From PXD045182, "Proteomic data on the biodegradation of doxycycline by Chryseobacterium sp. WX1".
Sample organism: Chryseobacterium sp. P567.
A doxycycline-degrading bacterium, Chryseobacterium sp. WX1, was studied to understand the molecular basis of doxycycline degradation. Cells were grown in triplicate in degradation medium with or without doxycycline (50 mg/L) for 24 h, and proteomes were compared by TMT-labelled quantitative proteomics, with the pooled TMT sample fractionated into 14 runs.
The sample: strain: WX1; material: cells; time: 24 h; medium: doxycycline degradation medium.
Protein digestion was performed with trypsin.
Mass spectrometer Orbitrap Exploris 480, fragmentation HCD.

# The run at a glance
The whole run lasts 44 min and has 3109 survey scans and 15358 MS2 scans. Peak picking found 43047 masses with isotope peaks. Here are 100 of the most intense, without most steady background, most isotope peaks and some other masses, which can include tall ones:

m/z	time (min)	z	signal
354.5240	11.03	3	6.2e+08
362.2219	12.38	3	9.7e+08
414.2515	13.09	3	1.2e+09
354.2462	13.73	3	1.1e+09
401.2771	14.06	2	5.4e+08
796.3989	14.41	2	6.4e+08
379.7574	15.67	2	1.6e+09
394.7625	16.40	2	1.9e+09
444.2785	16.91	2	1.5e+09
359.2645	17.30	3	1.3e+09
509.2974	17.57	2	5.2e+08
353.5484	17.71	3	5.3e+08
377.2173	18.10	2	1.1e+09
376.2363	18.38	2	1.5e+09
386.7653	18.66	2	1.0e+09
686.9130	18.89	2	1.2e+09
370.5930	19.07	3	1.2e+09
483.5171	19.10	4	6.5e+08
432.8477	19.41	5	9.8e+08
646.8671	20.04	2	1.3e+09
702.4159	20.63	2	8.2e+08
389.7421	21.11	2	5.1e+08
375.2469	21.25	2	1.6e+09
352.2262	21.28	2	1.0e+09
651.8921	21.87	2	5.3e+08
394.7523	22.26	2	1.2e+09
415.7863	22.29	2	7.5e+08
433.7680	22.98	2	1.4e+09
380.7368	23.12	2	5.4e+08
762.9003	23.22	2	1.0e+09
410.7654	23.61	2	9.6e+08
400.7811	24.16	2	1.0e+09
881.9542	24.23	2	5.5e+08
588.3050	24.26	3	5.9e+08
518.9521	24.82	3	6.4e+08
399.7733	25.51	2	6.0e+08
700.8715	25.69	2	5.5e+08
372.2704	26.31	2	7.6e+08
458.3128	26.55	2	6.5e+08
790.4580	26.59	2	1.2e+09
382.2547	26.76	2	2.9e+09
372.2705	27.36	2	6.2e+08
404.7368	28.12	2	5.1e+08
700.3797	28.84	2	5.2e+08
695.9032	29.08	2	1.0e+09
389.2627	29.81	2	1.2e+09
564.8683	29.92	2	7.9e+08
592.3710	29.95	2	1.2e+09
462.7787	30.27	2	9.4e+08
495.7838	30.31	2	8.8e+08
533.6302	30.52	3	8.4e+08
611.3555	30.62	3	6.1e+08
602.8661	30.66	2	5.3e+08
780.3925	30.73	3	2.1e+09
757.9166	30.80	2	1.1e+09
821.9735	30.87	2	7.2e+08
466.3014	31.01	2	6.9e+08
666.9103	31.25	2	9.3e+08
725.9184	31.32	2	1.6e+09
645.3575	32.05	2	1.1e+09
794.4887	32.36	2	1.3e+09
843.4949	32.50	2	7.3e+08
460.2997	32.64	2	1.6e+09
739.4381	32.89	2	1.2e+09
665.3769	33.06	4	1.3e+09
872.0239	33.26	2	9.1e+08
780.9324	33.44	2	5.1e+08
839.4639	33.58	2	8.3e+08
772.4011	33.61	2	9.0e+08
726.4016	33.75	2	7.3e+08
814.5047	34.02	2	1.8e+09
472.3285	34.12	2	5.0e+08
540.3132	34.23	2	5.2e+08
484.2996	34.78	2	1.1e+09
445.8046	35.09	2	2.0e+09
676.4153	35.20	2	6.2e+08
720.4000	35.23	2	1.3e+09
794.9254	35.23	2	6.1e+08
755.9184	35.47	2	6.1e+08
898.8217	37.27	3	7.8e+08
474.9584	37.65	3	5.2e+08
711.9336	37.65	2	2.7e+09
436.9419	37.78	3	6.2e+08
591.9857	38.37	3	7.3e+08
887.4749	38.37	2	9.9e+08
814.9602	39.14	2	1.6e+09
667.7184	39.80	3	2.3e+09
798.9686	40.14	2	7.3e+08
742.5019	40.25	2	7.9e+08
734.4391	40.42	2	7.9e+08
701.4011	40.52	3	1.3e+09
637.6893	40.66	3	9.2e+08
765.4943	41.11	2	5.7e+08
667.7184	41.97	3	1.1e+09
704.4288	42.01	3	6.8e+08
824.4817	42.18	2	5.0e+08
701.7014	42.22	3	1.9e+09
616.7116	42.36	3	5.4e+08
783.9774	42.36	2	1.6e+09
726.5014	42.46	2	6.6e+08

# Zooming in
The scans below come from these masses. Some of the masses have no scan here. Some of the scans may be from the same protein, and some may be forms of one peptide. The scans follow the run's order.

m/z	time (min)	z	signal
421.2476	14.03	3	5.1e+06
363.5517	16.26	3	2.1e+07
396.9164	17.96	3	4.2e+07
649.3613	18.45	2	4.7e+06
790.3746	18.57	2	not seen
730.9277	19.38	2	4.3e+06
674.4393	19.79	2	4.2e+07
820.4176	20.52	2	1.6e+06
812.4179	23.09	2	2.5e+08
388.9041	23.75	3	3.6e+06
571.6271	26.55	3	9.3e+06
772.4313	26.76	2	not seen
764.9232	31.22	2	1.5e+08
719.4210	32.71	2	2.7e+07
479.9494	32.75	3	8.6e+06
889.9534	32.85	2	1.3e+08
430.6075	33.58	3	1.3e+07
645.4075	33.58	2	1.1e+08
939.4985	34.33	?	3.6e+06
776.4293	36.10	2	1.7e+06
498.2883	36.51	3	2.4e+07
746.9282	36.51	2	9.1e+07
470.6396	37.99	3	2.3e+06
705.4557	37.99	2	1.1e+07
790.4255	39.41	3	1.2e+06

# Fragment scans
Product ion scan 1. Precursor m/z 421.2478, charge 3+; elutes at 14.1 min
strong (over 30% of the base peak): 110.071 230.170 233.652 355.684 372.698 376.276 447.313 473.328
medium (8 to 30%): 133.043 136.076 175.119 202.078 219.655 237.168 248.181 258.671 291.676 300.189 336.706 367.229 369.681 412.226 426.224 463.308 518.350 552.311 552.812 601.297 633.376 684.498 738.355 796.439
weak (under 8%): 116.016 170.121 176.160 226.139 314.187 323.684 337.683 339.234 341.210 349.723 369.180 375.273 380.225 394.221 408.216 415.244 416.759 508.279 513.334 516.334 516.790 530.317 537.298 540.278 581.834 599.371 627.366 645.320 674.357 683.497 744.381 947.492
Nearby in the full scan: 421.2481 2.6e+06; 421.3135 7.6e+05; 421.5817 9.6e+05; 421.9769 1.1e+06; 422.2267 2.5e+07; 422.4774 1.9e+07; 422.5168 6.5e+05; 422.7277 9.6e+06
Candidate peptides:
1. (tmt)-RNEDAAK(tmt) (prob. 0.55)
2. something unlisted (prob. 0.45)
From: Uncharacterized protein (EG352_01585, A0AAD0YSD3, Chryseobacterium indologenes), if the peptide is right
Marked peaks: 230.170 [cleaved tag] | 372.698 [b4++] | 376.276 [y1] | 408.216 [b5++] | 415.244 [parent-H2O+++] | 447.313 [y2] | 518.350 [y3] | 633.376 [y4] | 744.381 [b4]

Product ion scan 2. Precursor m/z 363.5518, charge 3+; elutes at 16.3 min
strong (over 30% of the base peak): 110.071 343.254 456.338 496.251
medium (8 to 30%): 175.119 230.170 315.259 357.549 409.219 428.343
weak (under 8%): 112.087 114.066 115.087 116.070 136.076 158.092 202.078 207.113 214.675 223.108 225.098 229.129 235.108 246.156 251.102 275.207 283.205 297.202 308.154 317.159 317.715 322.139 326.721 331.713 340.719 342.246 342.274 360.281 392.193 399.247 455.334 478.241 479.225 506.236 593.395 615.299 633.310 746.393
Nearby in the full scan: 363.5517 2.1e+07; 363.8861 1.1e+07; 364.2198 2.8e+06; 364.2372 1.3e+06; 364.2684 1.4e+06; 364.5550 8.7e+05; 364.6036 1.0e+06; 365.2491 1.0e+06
Candidate peptides:
1. (tmt)-LIHSYAR (prob. 0.99)
From: DUF2236 domain-containing protein (EU348_06405, A0A411DKE6, Chryseobacterium indologenes)
Marked peaks: 110.071 [immonium H] | 112.087 [immonium R-NH3] | 136.076 [immonium Y] | 158.092 [y1-NH3] | 175.119 [y1] | 207.113 [internal-YA-CO] | 223.108 [internal-SY-CO] | 225.098 [internal-HS] | 229.129 [y2-NH3] | 230.170 [cleaved tag] | 235.108 [internal-YA] | 246.156 [y2] | 251.102 [internal-SY] | 297.202 [b3++] | 308.154 [y5-H2O++] | 315.259 [a1] | 317.159 [y5++] | 322.139 [internal-SYA] | 331.713 [b4-H2O++] | 340.719 [b4++] | 343.254 [b1] | 357.549 [parent-H2O+++] | 392.193 [y3-NH3] | 409.219 [y3] | 428.343 [a2] | 456.338 [b2] | 478.241 [y4-H2O] | 479.225 [y4-NH3] | 496.251 [y4] | 593.395 [b3] | 615.299 [y5-H2O] | 633.310 [y5] | 746.393 [y6]

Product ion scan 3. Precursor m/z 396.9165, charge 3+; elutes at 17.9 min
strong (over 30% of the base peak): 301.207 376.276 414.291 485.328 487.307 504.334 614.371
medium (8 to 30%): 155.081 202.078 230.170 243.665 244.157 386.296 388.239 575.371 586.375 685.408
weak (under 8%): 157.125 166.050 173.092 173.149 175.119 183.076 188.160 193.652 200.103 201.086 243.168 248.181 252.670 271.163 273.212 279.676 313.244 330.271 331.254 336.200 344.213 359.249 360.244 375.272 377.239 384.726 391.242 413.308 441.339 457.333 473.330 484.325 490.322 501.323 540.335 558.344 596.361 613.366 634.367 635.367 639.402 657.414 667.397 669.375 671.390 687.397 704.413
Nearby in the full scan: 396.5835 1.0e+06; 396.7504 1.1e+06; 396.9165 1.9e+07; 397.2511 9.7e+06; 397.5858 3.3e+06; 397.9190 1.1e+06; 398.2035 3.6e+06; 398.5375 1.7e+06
Candidate peptides:
1. (tmt)-AIAEAQK(tmt) (prob. 0.99)
From: Protein RecA (recA, A0A411DKG0, Chryseobacterium indologenes)
Marked peaks: 173.092 [internal-AE-CO] | 183.076 [internal-AE-H2O] | 200.103 [internal-AQ] | 201.086 [internal-AE] | 230.170 [cleaved tag] | 244.157 [y2-NH3++] | 252.670 [y2++] | 273.212 [a1] | 279.676 [y3-NH3++] | 301.207 [b1] | 359.249 [y1-NH3] | 376.276 [y1] | 386.296 [a2] | 391.242 [parent-NH3+++] | 414.291 [b2] | 457.333 [a3] | 485.328 [b3] | 487.307 [y2-NH3] | 504.334 [y2] | 558.344 [y3-NH3] | 575.371 [y3] | 586.375 [a4] | 596.361 [b4-H2O] | 614.371 [b4] | 657.414 [a5] | 667.397 [b5-H2O] | 685.408 [b5] | 704.413 [y4]

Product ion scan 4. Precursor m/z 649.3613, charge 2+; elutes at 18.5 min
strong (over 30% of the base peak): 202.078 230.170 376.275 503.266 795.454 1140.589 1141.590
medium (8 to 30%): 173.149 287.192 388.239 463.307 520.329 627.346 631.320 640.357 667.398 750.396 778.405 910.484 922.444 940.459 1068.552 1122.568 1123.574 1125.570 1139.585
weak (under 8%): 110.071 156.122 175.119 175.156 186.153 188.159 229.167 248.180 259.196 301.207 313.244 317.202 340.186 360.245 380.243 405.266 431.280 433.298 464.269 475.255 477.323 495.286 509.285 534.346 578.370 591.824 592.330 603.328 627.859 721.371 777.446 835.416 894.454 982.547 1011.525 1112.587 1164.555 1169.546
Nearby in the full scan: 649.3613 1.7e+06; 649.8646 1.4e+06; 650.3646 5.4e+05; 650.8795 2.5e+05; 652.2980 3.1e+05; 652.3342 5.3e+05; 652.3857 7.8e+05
Candidate peptides:
1. (tmt)-GTDQFGSK(tmt) (prob. 0.99)
From: Insulinase family protein (EU348_21315, A0A411DTD9, Chryseobacterium indologenes) (or a close relative)
Marked peaks: 230.170 [cleaved tag] | 259.196 [a1] | 287.192 [b1] | 360.245 [a2] | 376.275 [y1] | 388.239 [b2] | 463.307 [y2] | 503.266 [b3] | 520.329 [y3] | 603.328 [a4] | 631.320 [b4] | 640.357 [parent-H2O++] | 667.398 [y4] | 777.446 [y5-H2O] | 795.454 [y5] | 835.416 [b6] | 894.454 [a7] | 910.484 [y6] | 922.444 [b7] | 1011.525 [y7]

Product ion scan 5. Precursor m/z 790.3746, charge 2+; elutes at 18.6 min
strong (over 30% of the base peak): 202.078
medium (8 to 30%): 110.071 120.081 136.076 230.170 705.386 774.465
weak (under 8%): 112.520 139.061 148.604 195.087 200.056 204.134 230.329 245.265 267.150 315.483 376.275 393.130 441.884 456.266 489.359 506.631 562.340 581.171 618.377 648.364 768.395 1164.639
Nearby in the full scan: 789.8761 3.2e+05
Candidate peptides: unassigned

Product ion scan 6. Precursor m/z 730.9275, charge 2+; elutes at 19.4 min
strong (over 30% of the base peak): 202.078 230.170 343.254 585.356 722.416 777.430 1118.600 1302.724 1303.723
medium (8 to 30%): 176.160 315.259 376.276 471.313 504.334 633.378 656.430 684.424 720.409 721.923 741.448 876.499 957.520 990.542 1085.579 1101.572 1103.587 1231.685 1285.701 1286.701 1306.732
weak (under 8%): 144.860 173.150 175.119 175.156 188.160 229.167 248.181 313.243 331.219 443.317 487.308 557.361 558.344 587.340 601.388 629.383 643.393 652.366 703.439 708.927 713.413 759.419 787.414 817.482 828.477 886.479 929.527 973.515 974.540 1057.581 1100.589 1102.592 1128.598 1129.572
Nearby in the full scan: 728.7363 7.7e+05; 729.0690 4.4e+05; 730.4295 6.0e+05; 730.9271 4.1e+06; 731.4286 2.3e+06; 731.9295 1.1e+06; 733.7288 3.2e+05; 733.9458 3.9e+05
Candidate peptides:
1. (tmt)-IQNVGSEQK(tmt) (prob. 0.99)
From: ABC transporter substrate-binding protein (EU348_02875, A0A411DU07, Chryseobacterium indologenes)
Marked peaks: 230.170 [cleaved tag] | 315.259 [a1] | 343.254 [b1] | 376.276 [y1] | 443.317 [a2] | 471.313 [b2] | 487.308 [y2-NH3] | 504.334 [y2] | 557.361 [a3] | 585.356 [b3] | 633.378 [y3] | 656.430 [a4] | 684.424 [b4] | 720.409 [y4] | 721.923 [parent-H2O++] | 722.416 [parent-NH3++] | 741.448 [b5] | 759.419 [y5-H2O] | 777.430 [y5] | 828.477 [b6] | 876.499 [y6] | 929.527 [a7] | 957.520 [b7] | 973.515 [y7-NH3] | 990.542 [y7] | 1057.581 [a8] | 1085.579 [b8] | 1100.589 [y8-H2O] | 1101.572 [y8-NH3] | 1118.600 [y8]

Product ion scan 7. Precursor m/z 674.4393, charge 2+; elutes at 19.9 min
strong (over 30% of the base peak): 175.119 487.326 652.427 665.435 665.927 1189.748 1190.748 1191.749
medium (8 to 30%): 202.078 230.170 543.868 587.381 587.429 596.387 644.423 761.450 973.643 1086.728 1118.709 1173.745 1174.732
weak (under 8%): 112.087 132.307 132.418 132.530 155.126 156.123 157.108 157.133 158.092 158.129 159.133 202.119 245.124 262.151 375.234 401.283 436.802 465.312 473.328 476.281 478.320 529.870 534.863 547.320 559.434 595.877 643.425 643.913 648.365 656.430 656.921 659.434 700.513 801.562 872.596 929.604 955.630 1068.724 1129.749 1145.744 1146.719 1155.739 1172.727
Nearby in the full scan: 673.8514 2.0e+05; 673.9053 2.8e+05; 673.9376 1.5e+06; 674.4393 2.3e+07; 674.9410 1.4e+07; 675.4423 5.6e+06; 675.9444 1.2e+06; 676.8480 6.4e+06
Candidate peptides:
1. (tmt)-K(tmt)LTATISR (prob. 0.99)
From: Protein RecA (recA, A0A411DKG0, Chryseobacterium indologenes)
Marked peaks: 112.087 [immonium R-NH3] | 157.108 [y1-H2O] | 158.092 [y1-NH3] | 175.119 [y1] | 230.170 [cleaved tag] | 245.124 [y2-NH3] | 262.151 [y2] | 375.234 [y3] | 436.802 [b4++] | 476.281 [y4] | 478.320 [b5-H2O++] | 487.326 [b5++] | 534.863 [b6-H2O++] | 543.868 [b6++] | 547.320 [y5] | 559.434 [a1] | 587.381 [b7++] | 587.429 [b1] | 648.365 [y6] | 665.435 [parent-H2O++] | 665.927 [parent-NH3++] | 700.513 [b2] | 761.450 [y7] | 801.562 [b3] | 872.596 [b4] | 955.630 [b5-H2O] | 973.643 [b5] | 1068.724 [b6-H2O] | 1086.728 [b6] | 1155.739 [b7-H2O]

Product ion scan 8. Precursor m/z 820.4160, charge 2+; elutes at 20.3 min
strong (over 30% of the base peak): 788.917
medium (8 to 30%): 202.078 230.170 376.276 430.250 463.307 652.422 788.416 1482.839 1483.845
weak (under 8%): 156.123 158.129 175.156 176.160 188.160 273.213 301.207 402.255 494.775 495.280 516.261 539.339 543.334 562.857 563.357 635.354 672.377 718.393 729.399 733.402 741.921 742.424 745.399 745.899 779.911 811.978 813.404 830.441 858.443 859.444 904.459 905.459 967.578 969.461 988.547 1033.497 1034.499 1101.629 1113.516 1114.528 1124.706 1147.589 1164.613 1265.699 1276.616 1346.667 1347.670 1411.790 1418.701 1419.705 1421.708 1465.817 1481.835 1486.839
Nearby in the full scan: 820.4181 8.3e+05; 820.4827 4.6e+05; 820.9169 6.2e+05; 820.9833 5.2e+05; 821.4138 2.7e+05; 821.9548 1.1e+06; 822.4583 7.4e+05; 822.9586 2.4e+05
Candidate peptides:
1. (tmt)-AEIEGEM(ox)GDSK(tmt) (prob. 0.90)
From: Protein RecA (recA, A0A411DKG0, Chryseobacterium indologenes)
Marked peaks: 230.170 [cleaved tag] | 273.213 [a1] | 301.207 [b1] | 376.276 [y1] | 402.255 [a2] | 430.250 [b2] | 463.307 [y2] | 543.334 [b3] | 635.354 [y4] | 672.377 [b4] | 718.393 [y5-CH4SO] | 729.399 [b5] | 788.416 [parent-CH4SO++] | 830.441 [a6] | 858.443 [b6] | 904.459 [y7-CH4SO] | 1033.497 [y8-CH4SO]

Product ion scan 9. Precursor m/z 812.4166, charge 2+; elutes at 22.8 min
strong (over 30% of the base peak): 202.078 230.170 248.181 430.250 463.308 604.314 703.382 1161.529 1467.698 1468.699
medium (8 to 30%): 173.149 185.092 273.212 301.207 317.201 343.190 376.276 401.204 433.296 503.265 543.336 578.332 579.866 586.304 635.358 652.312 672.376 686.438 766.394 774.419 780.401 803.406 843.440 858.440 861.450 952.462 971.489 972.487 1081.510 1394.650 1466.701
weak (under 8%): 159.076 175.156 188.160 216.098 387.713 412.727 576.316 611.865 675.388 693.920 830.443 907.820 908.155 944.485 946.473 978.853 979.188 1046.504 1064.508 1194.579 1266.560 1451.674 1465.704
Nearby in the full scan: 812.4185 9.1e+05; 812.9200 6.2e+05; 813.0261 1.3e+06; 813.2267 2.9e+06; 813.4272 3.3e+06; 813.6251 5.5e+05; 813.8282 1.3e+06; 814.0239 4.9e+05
Relative to scan 8, this peptide measures about 16.00 Da lighter. Recurring here: that scan's b1, b2, b3, b4, b6, y1, y2 and y4.
Candidate peptides:
1. (tmt)-AEIEGEMGDSK(tmt) (prob. 0.99)
From: Protein RecA (recA, A0A411DKG0, Chryseobacterium indologenes)
Marked peaks: 230.170 [cleaved tag] | 273.212 [a1] | 301.207 [b1] | 376.276 [y1] | 430.250 [b2] | 463.308 [y2] | 543.336 [b3] | 578.332 [y3] | 635.358 [y4] | 672.376 [b4] | 766.394 [y5] | 803.406 [parent-H2O++] | 830.443 [a6] | 858.440 [b6] | 952.462 [y7] | 1046.504 [b8] | 1081.510 [y8] | 1161.529 [b9] | 1194.579 [y9]

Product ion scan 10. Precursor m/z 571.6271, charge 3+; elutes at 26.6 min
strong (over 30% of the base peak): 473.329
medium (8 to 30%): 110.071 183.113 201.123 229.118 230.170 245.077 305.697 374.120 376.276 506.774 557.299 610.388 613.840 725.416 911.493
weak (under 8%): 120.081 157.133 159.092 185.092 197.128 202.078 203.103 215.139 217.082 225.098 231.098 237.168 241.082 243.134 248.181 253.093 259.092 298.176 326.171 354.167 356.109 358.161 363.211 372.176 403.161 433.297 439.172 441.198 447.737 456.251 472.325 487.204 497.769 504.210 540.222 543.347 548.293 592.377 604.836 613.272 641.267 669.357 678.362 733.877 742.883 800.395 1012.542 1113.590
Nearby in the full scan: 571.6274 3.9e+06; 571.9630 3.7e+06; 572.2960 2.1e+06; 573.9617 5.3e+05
Candidate peptides:
1. LDEELTTWDHPK(tmt) (prob. 0.99)
From: DUF2891 domain-containing protein (EU348_09310, A0A411DLY0, Chryseobacterium indologenes)
Marked peaks: 110.071 [immonium H] | 159.092 [immonium W] | 185.092 [internal-TT-H2O] | 197.128 [internal-LT-H2O] | 201.123 [a2] | 203.103 [internal-TT] | 215.139 [internal-LT] | 217.082 [internal-DE-CO] | 225.098 [internal-DH-CO] | 229.118 [b2] | 230.170 [cleaved tag] | 231.098 [internal-EE-CO] | 237.168 [y2++] | 241.082 [internal-EE-H2O] | 243.134 [internal-EL] | 245.077 [internal-DE] | 253.093 [internal-DH] | 259.092 [internal-EE] | 305.697 [y3++] | 354.167 [internal-EEL-H2O] | 356.109 [internal-DEE-H2O] | 358.161 [b3] | 363.211 [y4++] | 372.176 [internal-EEL] | 374.120 [internal-DEE] | 376.276 [y1] | 403.161 [internal-TWD] | 439.172 [internal-WDH] | 447.737 [y5-NH3++] | 456.251 [y5++] | 473.329 [y2] | 487.204 [b4] | 497.769 [y6-H2O++] | 504.210 [internal-TTWD] | 506.774 [y6++] | 540.222 [internal-TWDH] | 548.293 [y7-H2O++] | 557.299 [y7++] | 592.377 [y3-H2O] | 604.836 [y8-H2O++] | 610.388 [y3] | 613.840 [y8++] | 669.357 [y9-H2O++] | 678.362 [y9++] | 725.416 [y4] | 733.877 [y10-H2O++] | 742.883 [y10++] | 800.395 [y11++] | 911.493 [y5] | 1012.542 [y6] | 1113.590 [y7]

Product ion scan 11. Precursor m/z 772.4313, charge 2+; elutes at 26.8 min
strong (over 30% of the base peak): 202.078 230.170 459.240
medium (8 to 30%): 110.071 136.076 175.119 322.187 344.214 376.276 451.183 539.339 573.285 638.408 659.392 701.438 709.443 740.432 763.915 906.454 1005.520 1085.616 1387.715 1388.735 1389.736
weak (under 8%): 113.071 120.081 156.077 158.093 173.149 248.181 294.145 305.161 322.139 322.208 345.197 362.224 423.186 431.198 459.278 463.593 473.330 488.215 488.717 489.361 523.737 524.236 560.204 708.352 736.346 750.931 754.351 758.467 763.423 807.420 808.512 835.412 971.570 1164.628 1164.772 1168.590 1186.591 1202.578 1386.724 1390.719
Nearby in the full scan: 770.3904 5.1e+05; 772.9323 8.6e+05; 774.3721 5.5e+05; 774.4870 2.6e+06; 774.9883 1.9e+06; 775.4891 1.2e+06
Candidate peptides:
1. (tmt)-DNNYVAVYK(tmt) (prob. 0.99)
From: Insulinase family protein (EU348_21315, A0A411DTD9, Chryseobacterium indologenes) (or a close relative)
Marked peaks: 136.076 [immonium Y] | 230.170 [cleaved tag] | 345.197 [b1] | 376.276 [y1] | 459.240 [b2] | 539.339 [y2] | 573.285 [b3] | 638.408 [y3] | 708.352 [a4] | 709.443 [y4] | 736.346 [b4] | 763.423 [parent-H2O++] | 763.915 [parent-NH3++] | 807.420 [a5] | 808.512 [y5] | 835.412 [b5] | 906.454 [b6] | 971.570 [y6] | 1005.520 [b7] | 1085.616 [y7] | 1168.590 [b8]

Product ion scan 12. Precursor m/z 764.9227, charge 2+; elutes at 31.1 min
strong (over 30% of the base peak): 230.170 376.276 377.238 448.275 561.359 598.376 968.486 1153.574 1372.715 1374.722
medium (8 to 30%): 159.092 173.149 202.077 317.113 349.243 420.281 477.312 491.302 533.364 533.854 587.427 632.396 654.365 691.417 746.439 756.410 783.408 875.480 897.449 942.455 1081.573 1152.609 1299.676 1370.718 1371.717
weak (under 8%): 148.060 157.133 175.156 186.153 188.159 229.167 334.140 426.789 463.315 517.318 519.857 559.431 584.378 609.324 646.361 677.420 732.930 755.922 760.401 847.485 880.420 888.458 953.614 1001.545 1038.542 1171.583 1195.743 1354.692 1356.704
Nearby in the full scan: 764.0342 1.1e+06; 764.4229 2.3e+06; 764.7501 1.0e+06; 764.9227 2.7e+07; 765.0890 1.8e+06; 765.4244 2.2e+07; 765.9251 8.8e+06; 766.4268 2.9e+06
Candidate peptides:
1. (tmt)-FAIANEYDK(tmt) (prob. 0.99)
From: Insulinase family protein (EU348_21315, A0A411DTD9, Chryseobacterium indologenes)
Marked peaks: 230.170 [cleaved tag] | 349.243 [a1] | 376.276 [y1] | 377.238 [b1] | 420.281 [a2] | 448.275 [b2] | 491.302 [y2] | 533.364 [a3] | 561.359 [b3] | 632.396 [b4] | 654.365 [y3] | 746.439 [b5] | 755.922 [parent-H2O++] | 756.410 [parent-NH3++] | 783.408 [y4] | 847.485 [a6] | 875.480 [b6] | 880.420 [y5-NH3] | 897.449 [y5] | 968.486 [y6] | 1038.542 [b7] | 1081.573 [y7] | 1152.609 [y8] | 1153.574 [b8]

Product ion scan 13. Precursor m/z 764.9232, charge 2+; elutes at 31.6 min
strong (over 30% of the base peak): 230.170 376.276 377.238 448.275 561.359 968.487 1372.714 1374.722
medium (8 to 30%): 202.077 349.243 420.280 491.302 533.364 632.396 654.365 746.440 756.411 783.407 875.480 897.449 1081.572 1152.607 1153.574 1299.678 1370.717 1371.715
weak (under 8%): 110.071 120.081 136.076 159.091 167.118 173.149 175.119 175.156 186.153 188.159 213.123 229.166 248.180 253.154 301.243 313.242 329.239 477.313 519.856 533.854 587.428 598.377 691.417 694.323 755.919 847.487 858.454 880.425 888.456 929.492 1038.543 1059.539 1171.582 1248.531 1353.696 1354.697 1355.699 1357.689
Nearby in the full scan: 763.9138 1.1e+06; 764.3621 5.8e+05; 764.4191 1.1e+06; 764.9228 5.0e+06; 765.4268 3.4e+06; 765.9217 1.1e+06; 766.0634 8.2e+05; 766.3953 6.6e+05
The same precursor as scan 12. Shared peaks include that scan's y1, y2, y3, y4, y5, y6, y7 and y8.
Candidate peptides:
1. (tmt)-FAIANEYDK(tmt) (prob. 0.99)
From: Insulinase family protein (EU348_21315, A0A411DTD9, Chryseobacterium indologenes)
Marked peaks: 120.081 [immonium F] | 136.076 [immonium Y] | 230.170 [cleaved tag] | 349.243 [a1] | 376.276 [y1] | 377.238 [b1] | 420.280 [a2] | 448.275 [b2] | 491.302 [y2] | 533.364 [a3] | 561.359 [b3] | 632.396 [b4] | 654.365 [y3] | 746.440 [b5] | 755.919 [parent-H2O++] | 756.411 [parent-NH3++] | 783.407 [y4] | 847.487 [a6] | 858.454 [b6-NH3] | 875.480 [b6] | 880.425 [y5-NH3] | 897.449 [y5] | 968.487 [y6] | 1038.543 [b7] | 1081.572 [y7] | 1152.607 [y8] | 1153.574 [b8]

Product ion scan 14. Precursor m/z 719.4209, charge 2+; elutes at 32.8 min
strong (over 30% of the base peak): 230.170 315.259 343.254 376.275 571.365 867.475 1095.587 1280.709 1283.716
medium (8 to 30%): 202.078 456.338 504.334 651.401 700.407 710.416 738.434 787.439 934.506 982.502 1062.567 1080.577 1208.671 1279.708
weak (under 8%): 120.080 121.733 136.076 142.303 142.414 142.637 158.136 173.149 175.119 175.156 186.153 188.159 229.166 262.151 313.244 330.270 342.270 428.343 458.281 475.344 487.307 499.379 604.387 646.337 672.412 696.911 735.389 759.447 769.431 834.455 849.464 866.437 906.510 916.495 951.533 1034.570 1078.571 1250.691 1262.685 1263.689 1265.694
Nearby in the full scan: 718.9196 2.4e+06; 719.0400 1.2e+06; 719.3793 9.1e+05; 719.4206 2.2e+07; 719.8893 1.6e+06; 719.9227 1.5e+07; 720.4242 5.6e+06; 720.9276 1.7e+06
Candidate peptides:
1. (tmt)-ILDESFQK(tmt) (prob. 0.99)
From: DUF2891 domain-containing protein (EU348_09310, A0A411DLY0, Chryseobacterium indologenes)
Marked peaks: 120.080 [immonium F] | 230.170 [cleaved tag] | 315.259 [a1] | 343.254 [b1] | 376.275 [y1] | 428.343 [a2] | 456.338 [b2] | 487.307 [y2-NH3] | 504.334 [y2] | 571.365 [b3] | 651.401 [y3] | 672.412 [a4] | 700.407 [b4] | 710.416 [parent-H2O++] | 738.434 [y4] | 759.447 [a5] | 769.431 [b5-H2O] | 787.439 [b5] | 849.464 [y5-H2O] | 867.475 [y5] | 906.510 [a6] | 916.495 [b6-H2O] | 934.506 [b6] | 982.502 [y6] | 1034.570 [a7] | 1062.567 [b7] | 1078.571 [y7-NH3] | 1095.587 [y7]

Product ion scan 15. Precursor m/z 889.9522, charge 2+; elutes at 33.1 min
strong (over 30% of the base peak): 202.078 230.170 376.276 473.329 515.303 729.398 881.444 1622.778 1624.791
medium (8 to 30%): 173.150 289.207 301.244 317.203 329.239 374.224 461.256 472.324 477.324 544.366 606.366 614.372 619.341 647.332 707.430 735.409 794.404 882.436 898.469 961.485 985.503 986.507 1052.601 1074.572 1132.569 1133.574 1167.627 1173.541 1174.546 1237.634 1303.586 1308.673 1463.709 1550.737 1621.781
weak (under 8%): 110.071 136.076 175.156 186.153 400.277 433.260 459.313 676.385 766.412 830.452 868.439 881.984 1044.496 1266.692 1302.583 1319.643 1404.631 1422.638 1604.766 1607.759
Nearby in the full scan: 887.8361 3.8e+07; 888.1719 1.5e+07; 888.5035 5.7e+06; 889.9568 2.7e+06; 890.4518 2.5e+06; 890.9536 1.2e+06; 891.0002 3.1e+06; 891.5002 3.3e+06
Candidate peptides:
1. (tmt)-SGSWFSYEETK(tmt) (prob. 0.99)
From: Protein RecA (recA, A0A411DKG0, Chryseobacterium indologenes)
Marked peaks: 136.076 [immonium Y] | 230.170 [cleaved tag] | 289.207 [a1] | 317.203 [b1] | 374.224 [b2] | 376.276 [y1] | 433.260 [a3] | 459.313 [y2-H2O] | 461.256 [b3] | 477.324 [y2] | 606.366 [y3] | 619.341 [a4] | 647.332 [b4] | 735.409 [y4] | 766.412 [a5] | 794.404 [b5] | 881.444 [b6] | 898.469 [y5] | 985.503 [y6] | 986.507 [y6 iso1] | 1044.496 [b7] | 1132.569 [y7] | 1133.574 [y7 iso1] | 1173.541 [b8] | 1302.583 [b9]

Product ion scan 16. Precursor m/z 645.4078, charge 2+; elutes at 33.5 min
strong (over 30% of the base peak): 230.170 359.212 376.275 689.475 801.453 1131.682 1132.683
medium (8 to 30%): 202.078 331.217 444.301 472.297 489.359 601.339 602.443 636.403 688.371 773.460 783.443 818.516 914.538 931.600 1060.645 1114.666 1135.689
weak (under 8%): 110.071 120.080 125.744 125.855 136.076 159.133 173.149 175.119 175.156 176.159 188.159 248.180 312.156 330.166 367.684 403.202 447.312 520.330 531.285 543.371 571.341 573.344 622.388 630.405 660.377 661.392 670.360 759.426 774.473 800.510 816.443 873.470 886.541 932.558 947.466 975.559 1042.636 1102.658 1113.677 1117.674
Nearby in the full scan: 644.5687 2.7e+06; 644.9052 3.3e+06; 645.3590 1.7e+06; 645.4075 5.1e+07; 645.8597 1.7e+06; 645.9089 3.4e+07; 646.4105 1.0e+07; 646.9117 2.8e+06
Candidate peptides:
1. (tmt)-EIESLIK(tmt) (prob. 0.85)
2. (tmt)-ELESILK(tmt) (prob. 0.10)
From: Guanylate kinase (gmk, A0A411DKA2, Chryseobacterium indologenes)
Marked peaks under the best match: 230.170 [cleaved tag] | 312.156 [internal-IES-H2O] | 330.166 [internal-IES] | 331.217 [a1] | 359.212 [b1] | 376.275 [y1] | 444.301 [a2] | 472.297 [b2] | 489.359 [y2] | 573.344 [a3] | 601.339 [b3] | 602.443 [y3] | 636.403 [parent-H2O++] | 660.377 [a4] | 670.360 [b4-H2O] | 688.371 [b4] | 689.475 [y4] | 773.460 [a5] | 783.443 [b5-H2O] | 800.510 [y5-H2O] | 801.453 [b5] | 818.516 [y5] | 886.541 [a6] | 914.538 [b6] | 931.600 [y6]

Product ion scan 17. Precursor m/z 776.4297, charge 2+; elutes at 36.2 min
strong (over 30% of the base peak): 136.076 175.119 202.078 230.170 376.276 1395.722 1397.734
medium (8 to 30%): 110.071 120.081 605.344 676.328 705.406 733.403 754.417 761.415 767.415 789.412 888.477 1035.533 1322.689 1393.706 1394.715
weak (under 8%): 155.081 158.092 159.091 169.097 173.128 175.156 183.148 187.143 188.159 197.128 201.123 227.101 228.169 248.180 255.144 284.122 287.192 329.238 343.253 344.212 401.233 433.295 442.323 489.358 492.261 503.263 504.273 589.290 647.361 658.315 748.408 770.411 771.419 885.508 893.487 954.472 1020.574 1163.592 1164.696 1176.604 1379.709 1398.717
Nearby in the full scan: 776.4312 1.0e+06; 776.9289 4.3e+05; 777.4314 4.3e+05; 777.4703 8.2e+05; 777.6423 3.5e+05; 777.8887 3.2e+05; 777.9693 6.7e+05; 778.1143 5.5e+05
Candidate peptides:
1. (tmt)-GGGMGSIVFQTIR (prob. 0.99)
From: Insulinase family protein (EU348_21315, A0A411DTD9, Chryseobacterium indologenes)
Marked peaks: 120.081 [immonium F] | 158.092 [y1-NH3] | 175.119 [y1] | 230.170 [cleaved tag] | 287.192 [b1] | 344.212 [b2] | 401.233 [b3] | 589.290 [b5] | 647.361 [y5-NH3] | 658.315 [b6-H2O] | 676.328 [b6] | 761.415 [a7] | 767.415 [parent-H2O++] | 789.412 [b7] | 888.477 [b8] | 1020.574 [y9] | 1035.533 [b9] | 1163.592 [b10]

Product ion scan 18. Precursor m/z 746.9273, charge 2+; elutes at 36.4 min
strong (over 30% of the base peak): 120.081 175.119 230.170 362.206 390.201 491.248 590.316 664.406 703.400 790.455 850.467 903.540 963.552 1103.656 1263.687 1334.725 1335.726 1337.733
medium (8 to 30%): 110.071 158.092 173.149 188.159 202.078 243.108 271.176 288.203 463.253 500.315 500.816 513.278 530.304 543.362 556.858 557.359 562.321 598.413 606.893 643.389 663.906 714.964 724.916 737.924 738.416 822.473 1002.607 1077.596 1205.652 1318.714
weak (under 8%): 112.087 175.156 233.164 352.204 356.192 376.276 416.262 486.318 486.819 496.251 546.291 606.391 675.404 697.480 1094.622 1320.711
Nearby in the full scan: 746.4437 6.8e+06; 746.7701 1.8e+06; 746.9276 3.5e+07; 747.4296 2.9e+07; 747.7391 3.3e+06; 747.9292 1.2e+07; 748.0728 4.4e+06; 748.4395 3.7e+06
Candidate peptides:
1. (tmt)-C(cam)TVIFINQLR (prob. 0.99)
From: Protein RecA (recA, A0A411DKG0, Chryseobacterium indologenes)
Marked peaks: 112.087 [immonium R-NH3] | 120.081 [immonium F] | 158.092 [y1-NH3] | 175.119 [y1] | 230.170 [cleaved tag] | 243.108 [internal-NQ] | 271.176 [y2-NH3] | 288.203 [y2] | 356.192 [internal-INQ] | 362.206 [a1] | 390.201 [b1] | 416.262 [y3] | 463.253 [a2] | 491.248 [b2] | 513.278 [y4-NH3] | 530.304 [y4] | 562.321 [a3] | 590.316 [b3] | 643.389 [y5] | 675.404 [a4] | 703.400 [b4] | 737.924 [parent-H2O++] | 738.416 [parent-NH3++] | 790.455 [y6] | 822.473 [a5] | 850.467 [b5] | 903.540 [y7] | 963.552 [b6] | 1002.607 [y8] | 1077.596 [b7] | 1103.656 [y9] | 1205.652 [b8]

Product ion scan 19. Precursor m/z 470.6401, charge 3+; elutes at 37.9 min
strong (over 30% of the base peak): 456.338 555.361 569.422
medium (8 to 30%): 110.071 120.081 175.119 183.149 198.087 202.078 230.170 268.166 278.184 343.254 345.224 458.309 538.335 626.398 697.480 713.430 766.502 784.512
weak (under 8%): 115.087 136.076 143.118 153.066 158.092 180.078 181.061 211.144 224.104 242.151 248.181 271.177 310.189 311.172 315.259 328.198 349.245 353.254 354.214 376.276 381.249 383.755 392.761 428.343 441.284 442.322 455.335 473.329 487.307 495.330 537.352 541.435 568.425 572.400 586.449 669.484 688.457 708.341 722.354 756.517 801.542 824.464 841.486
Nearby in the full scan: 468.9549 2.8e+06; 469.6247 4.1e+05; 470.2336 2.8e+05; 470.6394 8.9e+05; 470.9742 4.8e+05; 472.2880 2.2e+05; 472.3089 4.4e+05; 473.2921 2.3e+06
Candidate peptides:
1. (tmt)-LIIQSAPLGLR (prob. 0.99)
From: Carboxylesterase/lipase family protein (EU348_02445, A0A411DIH2, Chryseobacterium indologenes)
Marked peaks: 158.092 [y1-NH3] | 175.119 [y1] | 183.149 [internal-PL-CO] | 211.144 [internal-PL] | 230.170 [cleaved tag] | 242.151 [internal-IQ] | 268.166 [internal-PLG] | 271.177 [y2-NH3] | 278.184 [y5++] | 315.259 [a1] | 328.198 [y3-NH3] | 343.254 [b1] | 345.224 [y3] | 381.249 [internal-PLGL] | 428.343 [a2] | 441.284 [y4-NH3] | 456.338 [b2] | 458.309 [y4] | 538.335 [y5-NH3] | 555.361 [y5] | 569.422 [b3] | 626.398 [y6] | 669.484 [a4] | 697.480 [b4] | 713.430 [y7] | 756.517 [a5] | 766.502 [b5-H2O] | 784.512 [b5] | 824.464 [y8-NH3] | 841.486 [y8]

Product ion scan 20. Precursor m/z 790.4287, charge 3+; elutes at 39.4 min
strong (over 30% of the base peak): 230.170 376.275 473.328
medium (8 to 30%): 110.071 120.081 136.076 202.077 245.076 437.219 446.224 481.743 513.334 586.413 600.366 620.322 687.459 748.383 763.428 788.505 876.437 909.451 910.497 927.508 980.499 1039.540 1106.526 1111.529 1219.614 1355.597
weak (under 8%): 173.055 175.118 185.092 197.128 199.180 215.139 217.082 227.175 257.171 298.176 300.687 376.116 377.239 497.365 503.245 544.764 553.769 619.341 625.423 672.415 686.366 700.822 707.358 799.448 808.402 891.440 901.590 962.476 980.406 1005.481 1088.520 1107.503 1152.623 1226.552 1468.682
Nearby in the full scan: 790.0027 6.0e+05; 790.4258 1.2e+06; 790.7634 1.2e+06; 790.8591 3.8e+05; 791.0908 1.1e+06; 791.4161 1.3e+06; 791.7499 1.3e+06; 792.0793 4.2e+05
Candidate peptides:
1. (tmt)-FNESTTAMN(deam)ELLTTLPK(tmt) (prob. 0.98)
From: Insulinase family protein (EU348_21315, A0A411DTD9, Chryseobacterium indologenes)
Marked peaks: 120.081 [immonium F] | 197.128 [internal-LT-H2O] | 199.180 [internal-LL-CO] | 215.139 [internal-LT] | 217.082 [internal-ES] | 227.175 [internal-LL] | 230.170 [cleaved tag] | 245.076 [internal-N(deam)E] | 376.116 [internal-MN(deam)E] | 376.275 [y1] | 377.239 [b1] | 473.328 [y2] | 586.413 [y3] | 620.322 [b3] | 687.459 [y4] | 707.358 [b4] | 788.505 [y5] | 808.402 [b5] | 891.440 [b6-H2O] | 901.590 [y6] | 909.451 [b6] | 962.476 [b7-H2O] | 1111.529 [b8] | 1226.552 [b9] | 1355.597 [b10] | 1468.682 [b11]

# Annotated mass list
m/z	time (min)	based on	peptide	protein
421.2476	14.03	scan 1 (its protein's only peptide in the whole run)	(tmt)-RNEDAAK(tmt) (uncertain)	Uncharacterized protein (A0AAD0YSD3), if the peptide is right (rests on one peptide)
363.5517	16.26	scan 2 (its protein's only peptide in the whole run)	(tmt)-LIHSYAR	DUF2236 domain-containing protein (A0A411DKE6) (rests on one peptide)
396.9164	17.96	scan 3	(tmt)-AIAEAQK(tmt)	recA
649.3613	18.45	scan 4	(tmt)-GTDQFGSK(tmt)	Insulinase family protein (A0A411DTD9) (or a close relative)
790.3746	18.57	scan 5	unknown	-
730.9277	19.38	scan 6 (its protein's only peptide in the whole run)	(tmt)-IQNVGSEQK(tmt)	ABC transporter substrate-binding protein (A0A411DU07) (rests on one peptide)
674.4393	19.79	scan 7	(tmt)-K(tmt)LTATISR	recA
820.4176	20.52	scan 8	(tmt)-AEIEGEM(ox)GDSK(tmt)	recA
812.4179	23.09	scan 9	(tmt)-AEIEGEMGDSK(tmt)	recA
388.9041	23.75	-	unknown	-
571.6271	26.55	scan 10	LDEELTTWDHPK(tmt)	DUF2891 domain-containing protein (A0A411DLY0)
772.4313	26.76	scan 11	(tmt)-DNNYVAVYK(tmt)	Insulinase family protein (A0A411DTD9) (or a close relative)
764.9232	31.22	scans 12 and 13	(tmt)-FAIANEYDK(tmt)	Insulinase family protein (A0A411DTD9)
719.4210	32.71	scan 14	(tmt)-ILDESFQK(tmt)	DUF2891 domain-containing protein (A0A411DLY0)
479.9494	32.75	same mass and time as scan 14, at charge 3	(tmt)-ILDESFQK(tmt)	DUF2891 domain-containing protein (A0A411DLY0)
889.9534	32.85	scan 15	(tmt)-SGSWFSYEETK(tmt)	recA
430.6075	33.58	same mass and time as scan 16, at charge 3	(tmt)-EIESLIK(tmt)	gmk
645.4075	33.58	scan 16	(tmt)-EIESLIK(tmt)	gmk
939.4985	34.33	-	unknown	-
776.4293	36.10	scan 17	(tmt)-GGGMGSIVFQTIR	Insulinase family protein (A0A411DTD9)
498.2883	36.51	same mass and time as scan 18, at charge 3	(tmt)-C(cam)TVIFINQLR	recA
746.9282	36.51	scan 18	(tmt)-C(cam)TVIFINQLR	recA
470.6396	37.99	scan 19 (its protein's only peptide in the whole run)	(tmt)-LIIQSAPLGLR	Carboxylesterase/lipase family protein (A0A411DIH2) (rests on one peptide)
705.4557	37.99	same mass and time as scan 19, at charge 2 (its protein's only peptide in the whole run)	(tmt)-LIIQSAPLGLR	Carboxylesterase/lipase family protein (A0A411DIH2) (rests on one peptide)
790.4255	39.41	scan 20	(tmt)-FNESTTAMN(deam)ELLTTLPK(tmt)	Insulinase family protein (A0A411DTD9)

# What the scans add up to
- Scans 3, 7, 8, 9, 15 and 18: 5 peptides of Protein RecA (recA, A0A411DKG0, Chryseobacterium indologenes). These scans cover residues 81-87, 155-165, 179-186, 189-198 and 290-300 of its 333 residues.
- Scans 4, 11, 12, 13, 17 and 20: 5 peptides of Insulinase family protein (EU348_21315, A0A411DTD9, Chryseobacterium indologenes). These scans cover residues 102-109, 154-162, 493-501, 811-823 and 859-875 of its 979 residues. 2 of the peptides could also come from a close relative.
- Scans 10 and 14: 2 peptides of DUF2891 domain-containing protein (EU348_09310, A0A411DLY0, Chryseobacterium indologenes). These scans cover residues 103-110 and 141-152 of its 355 residues.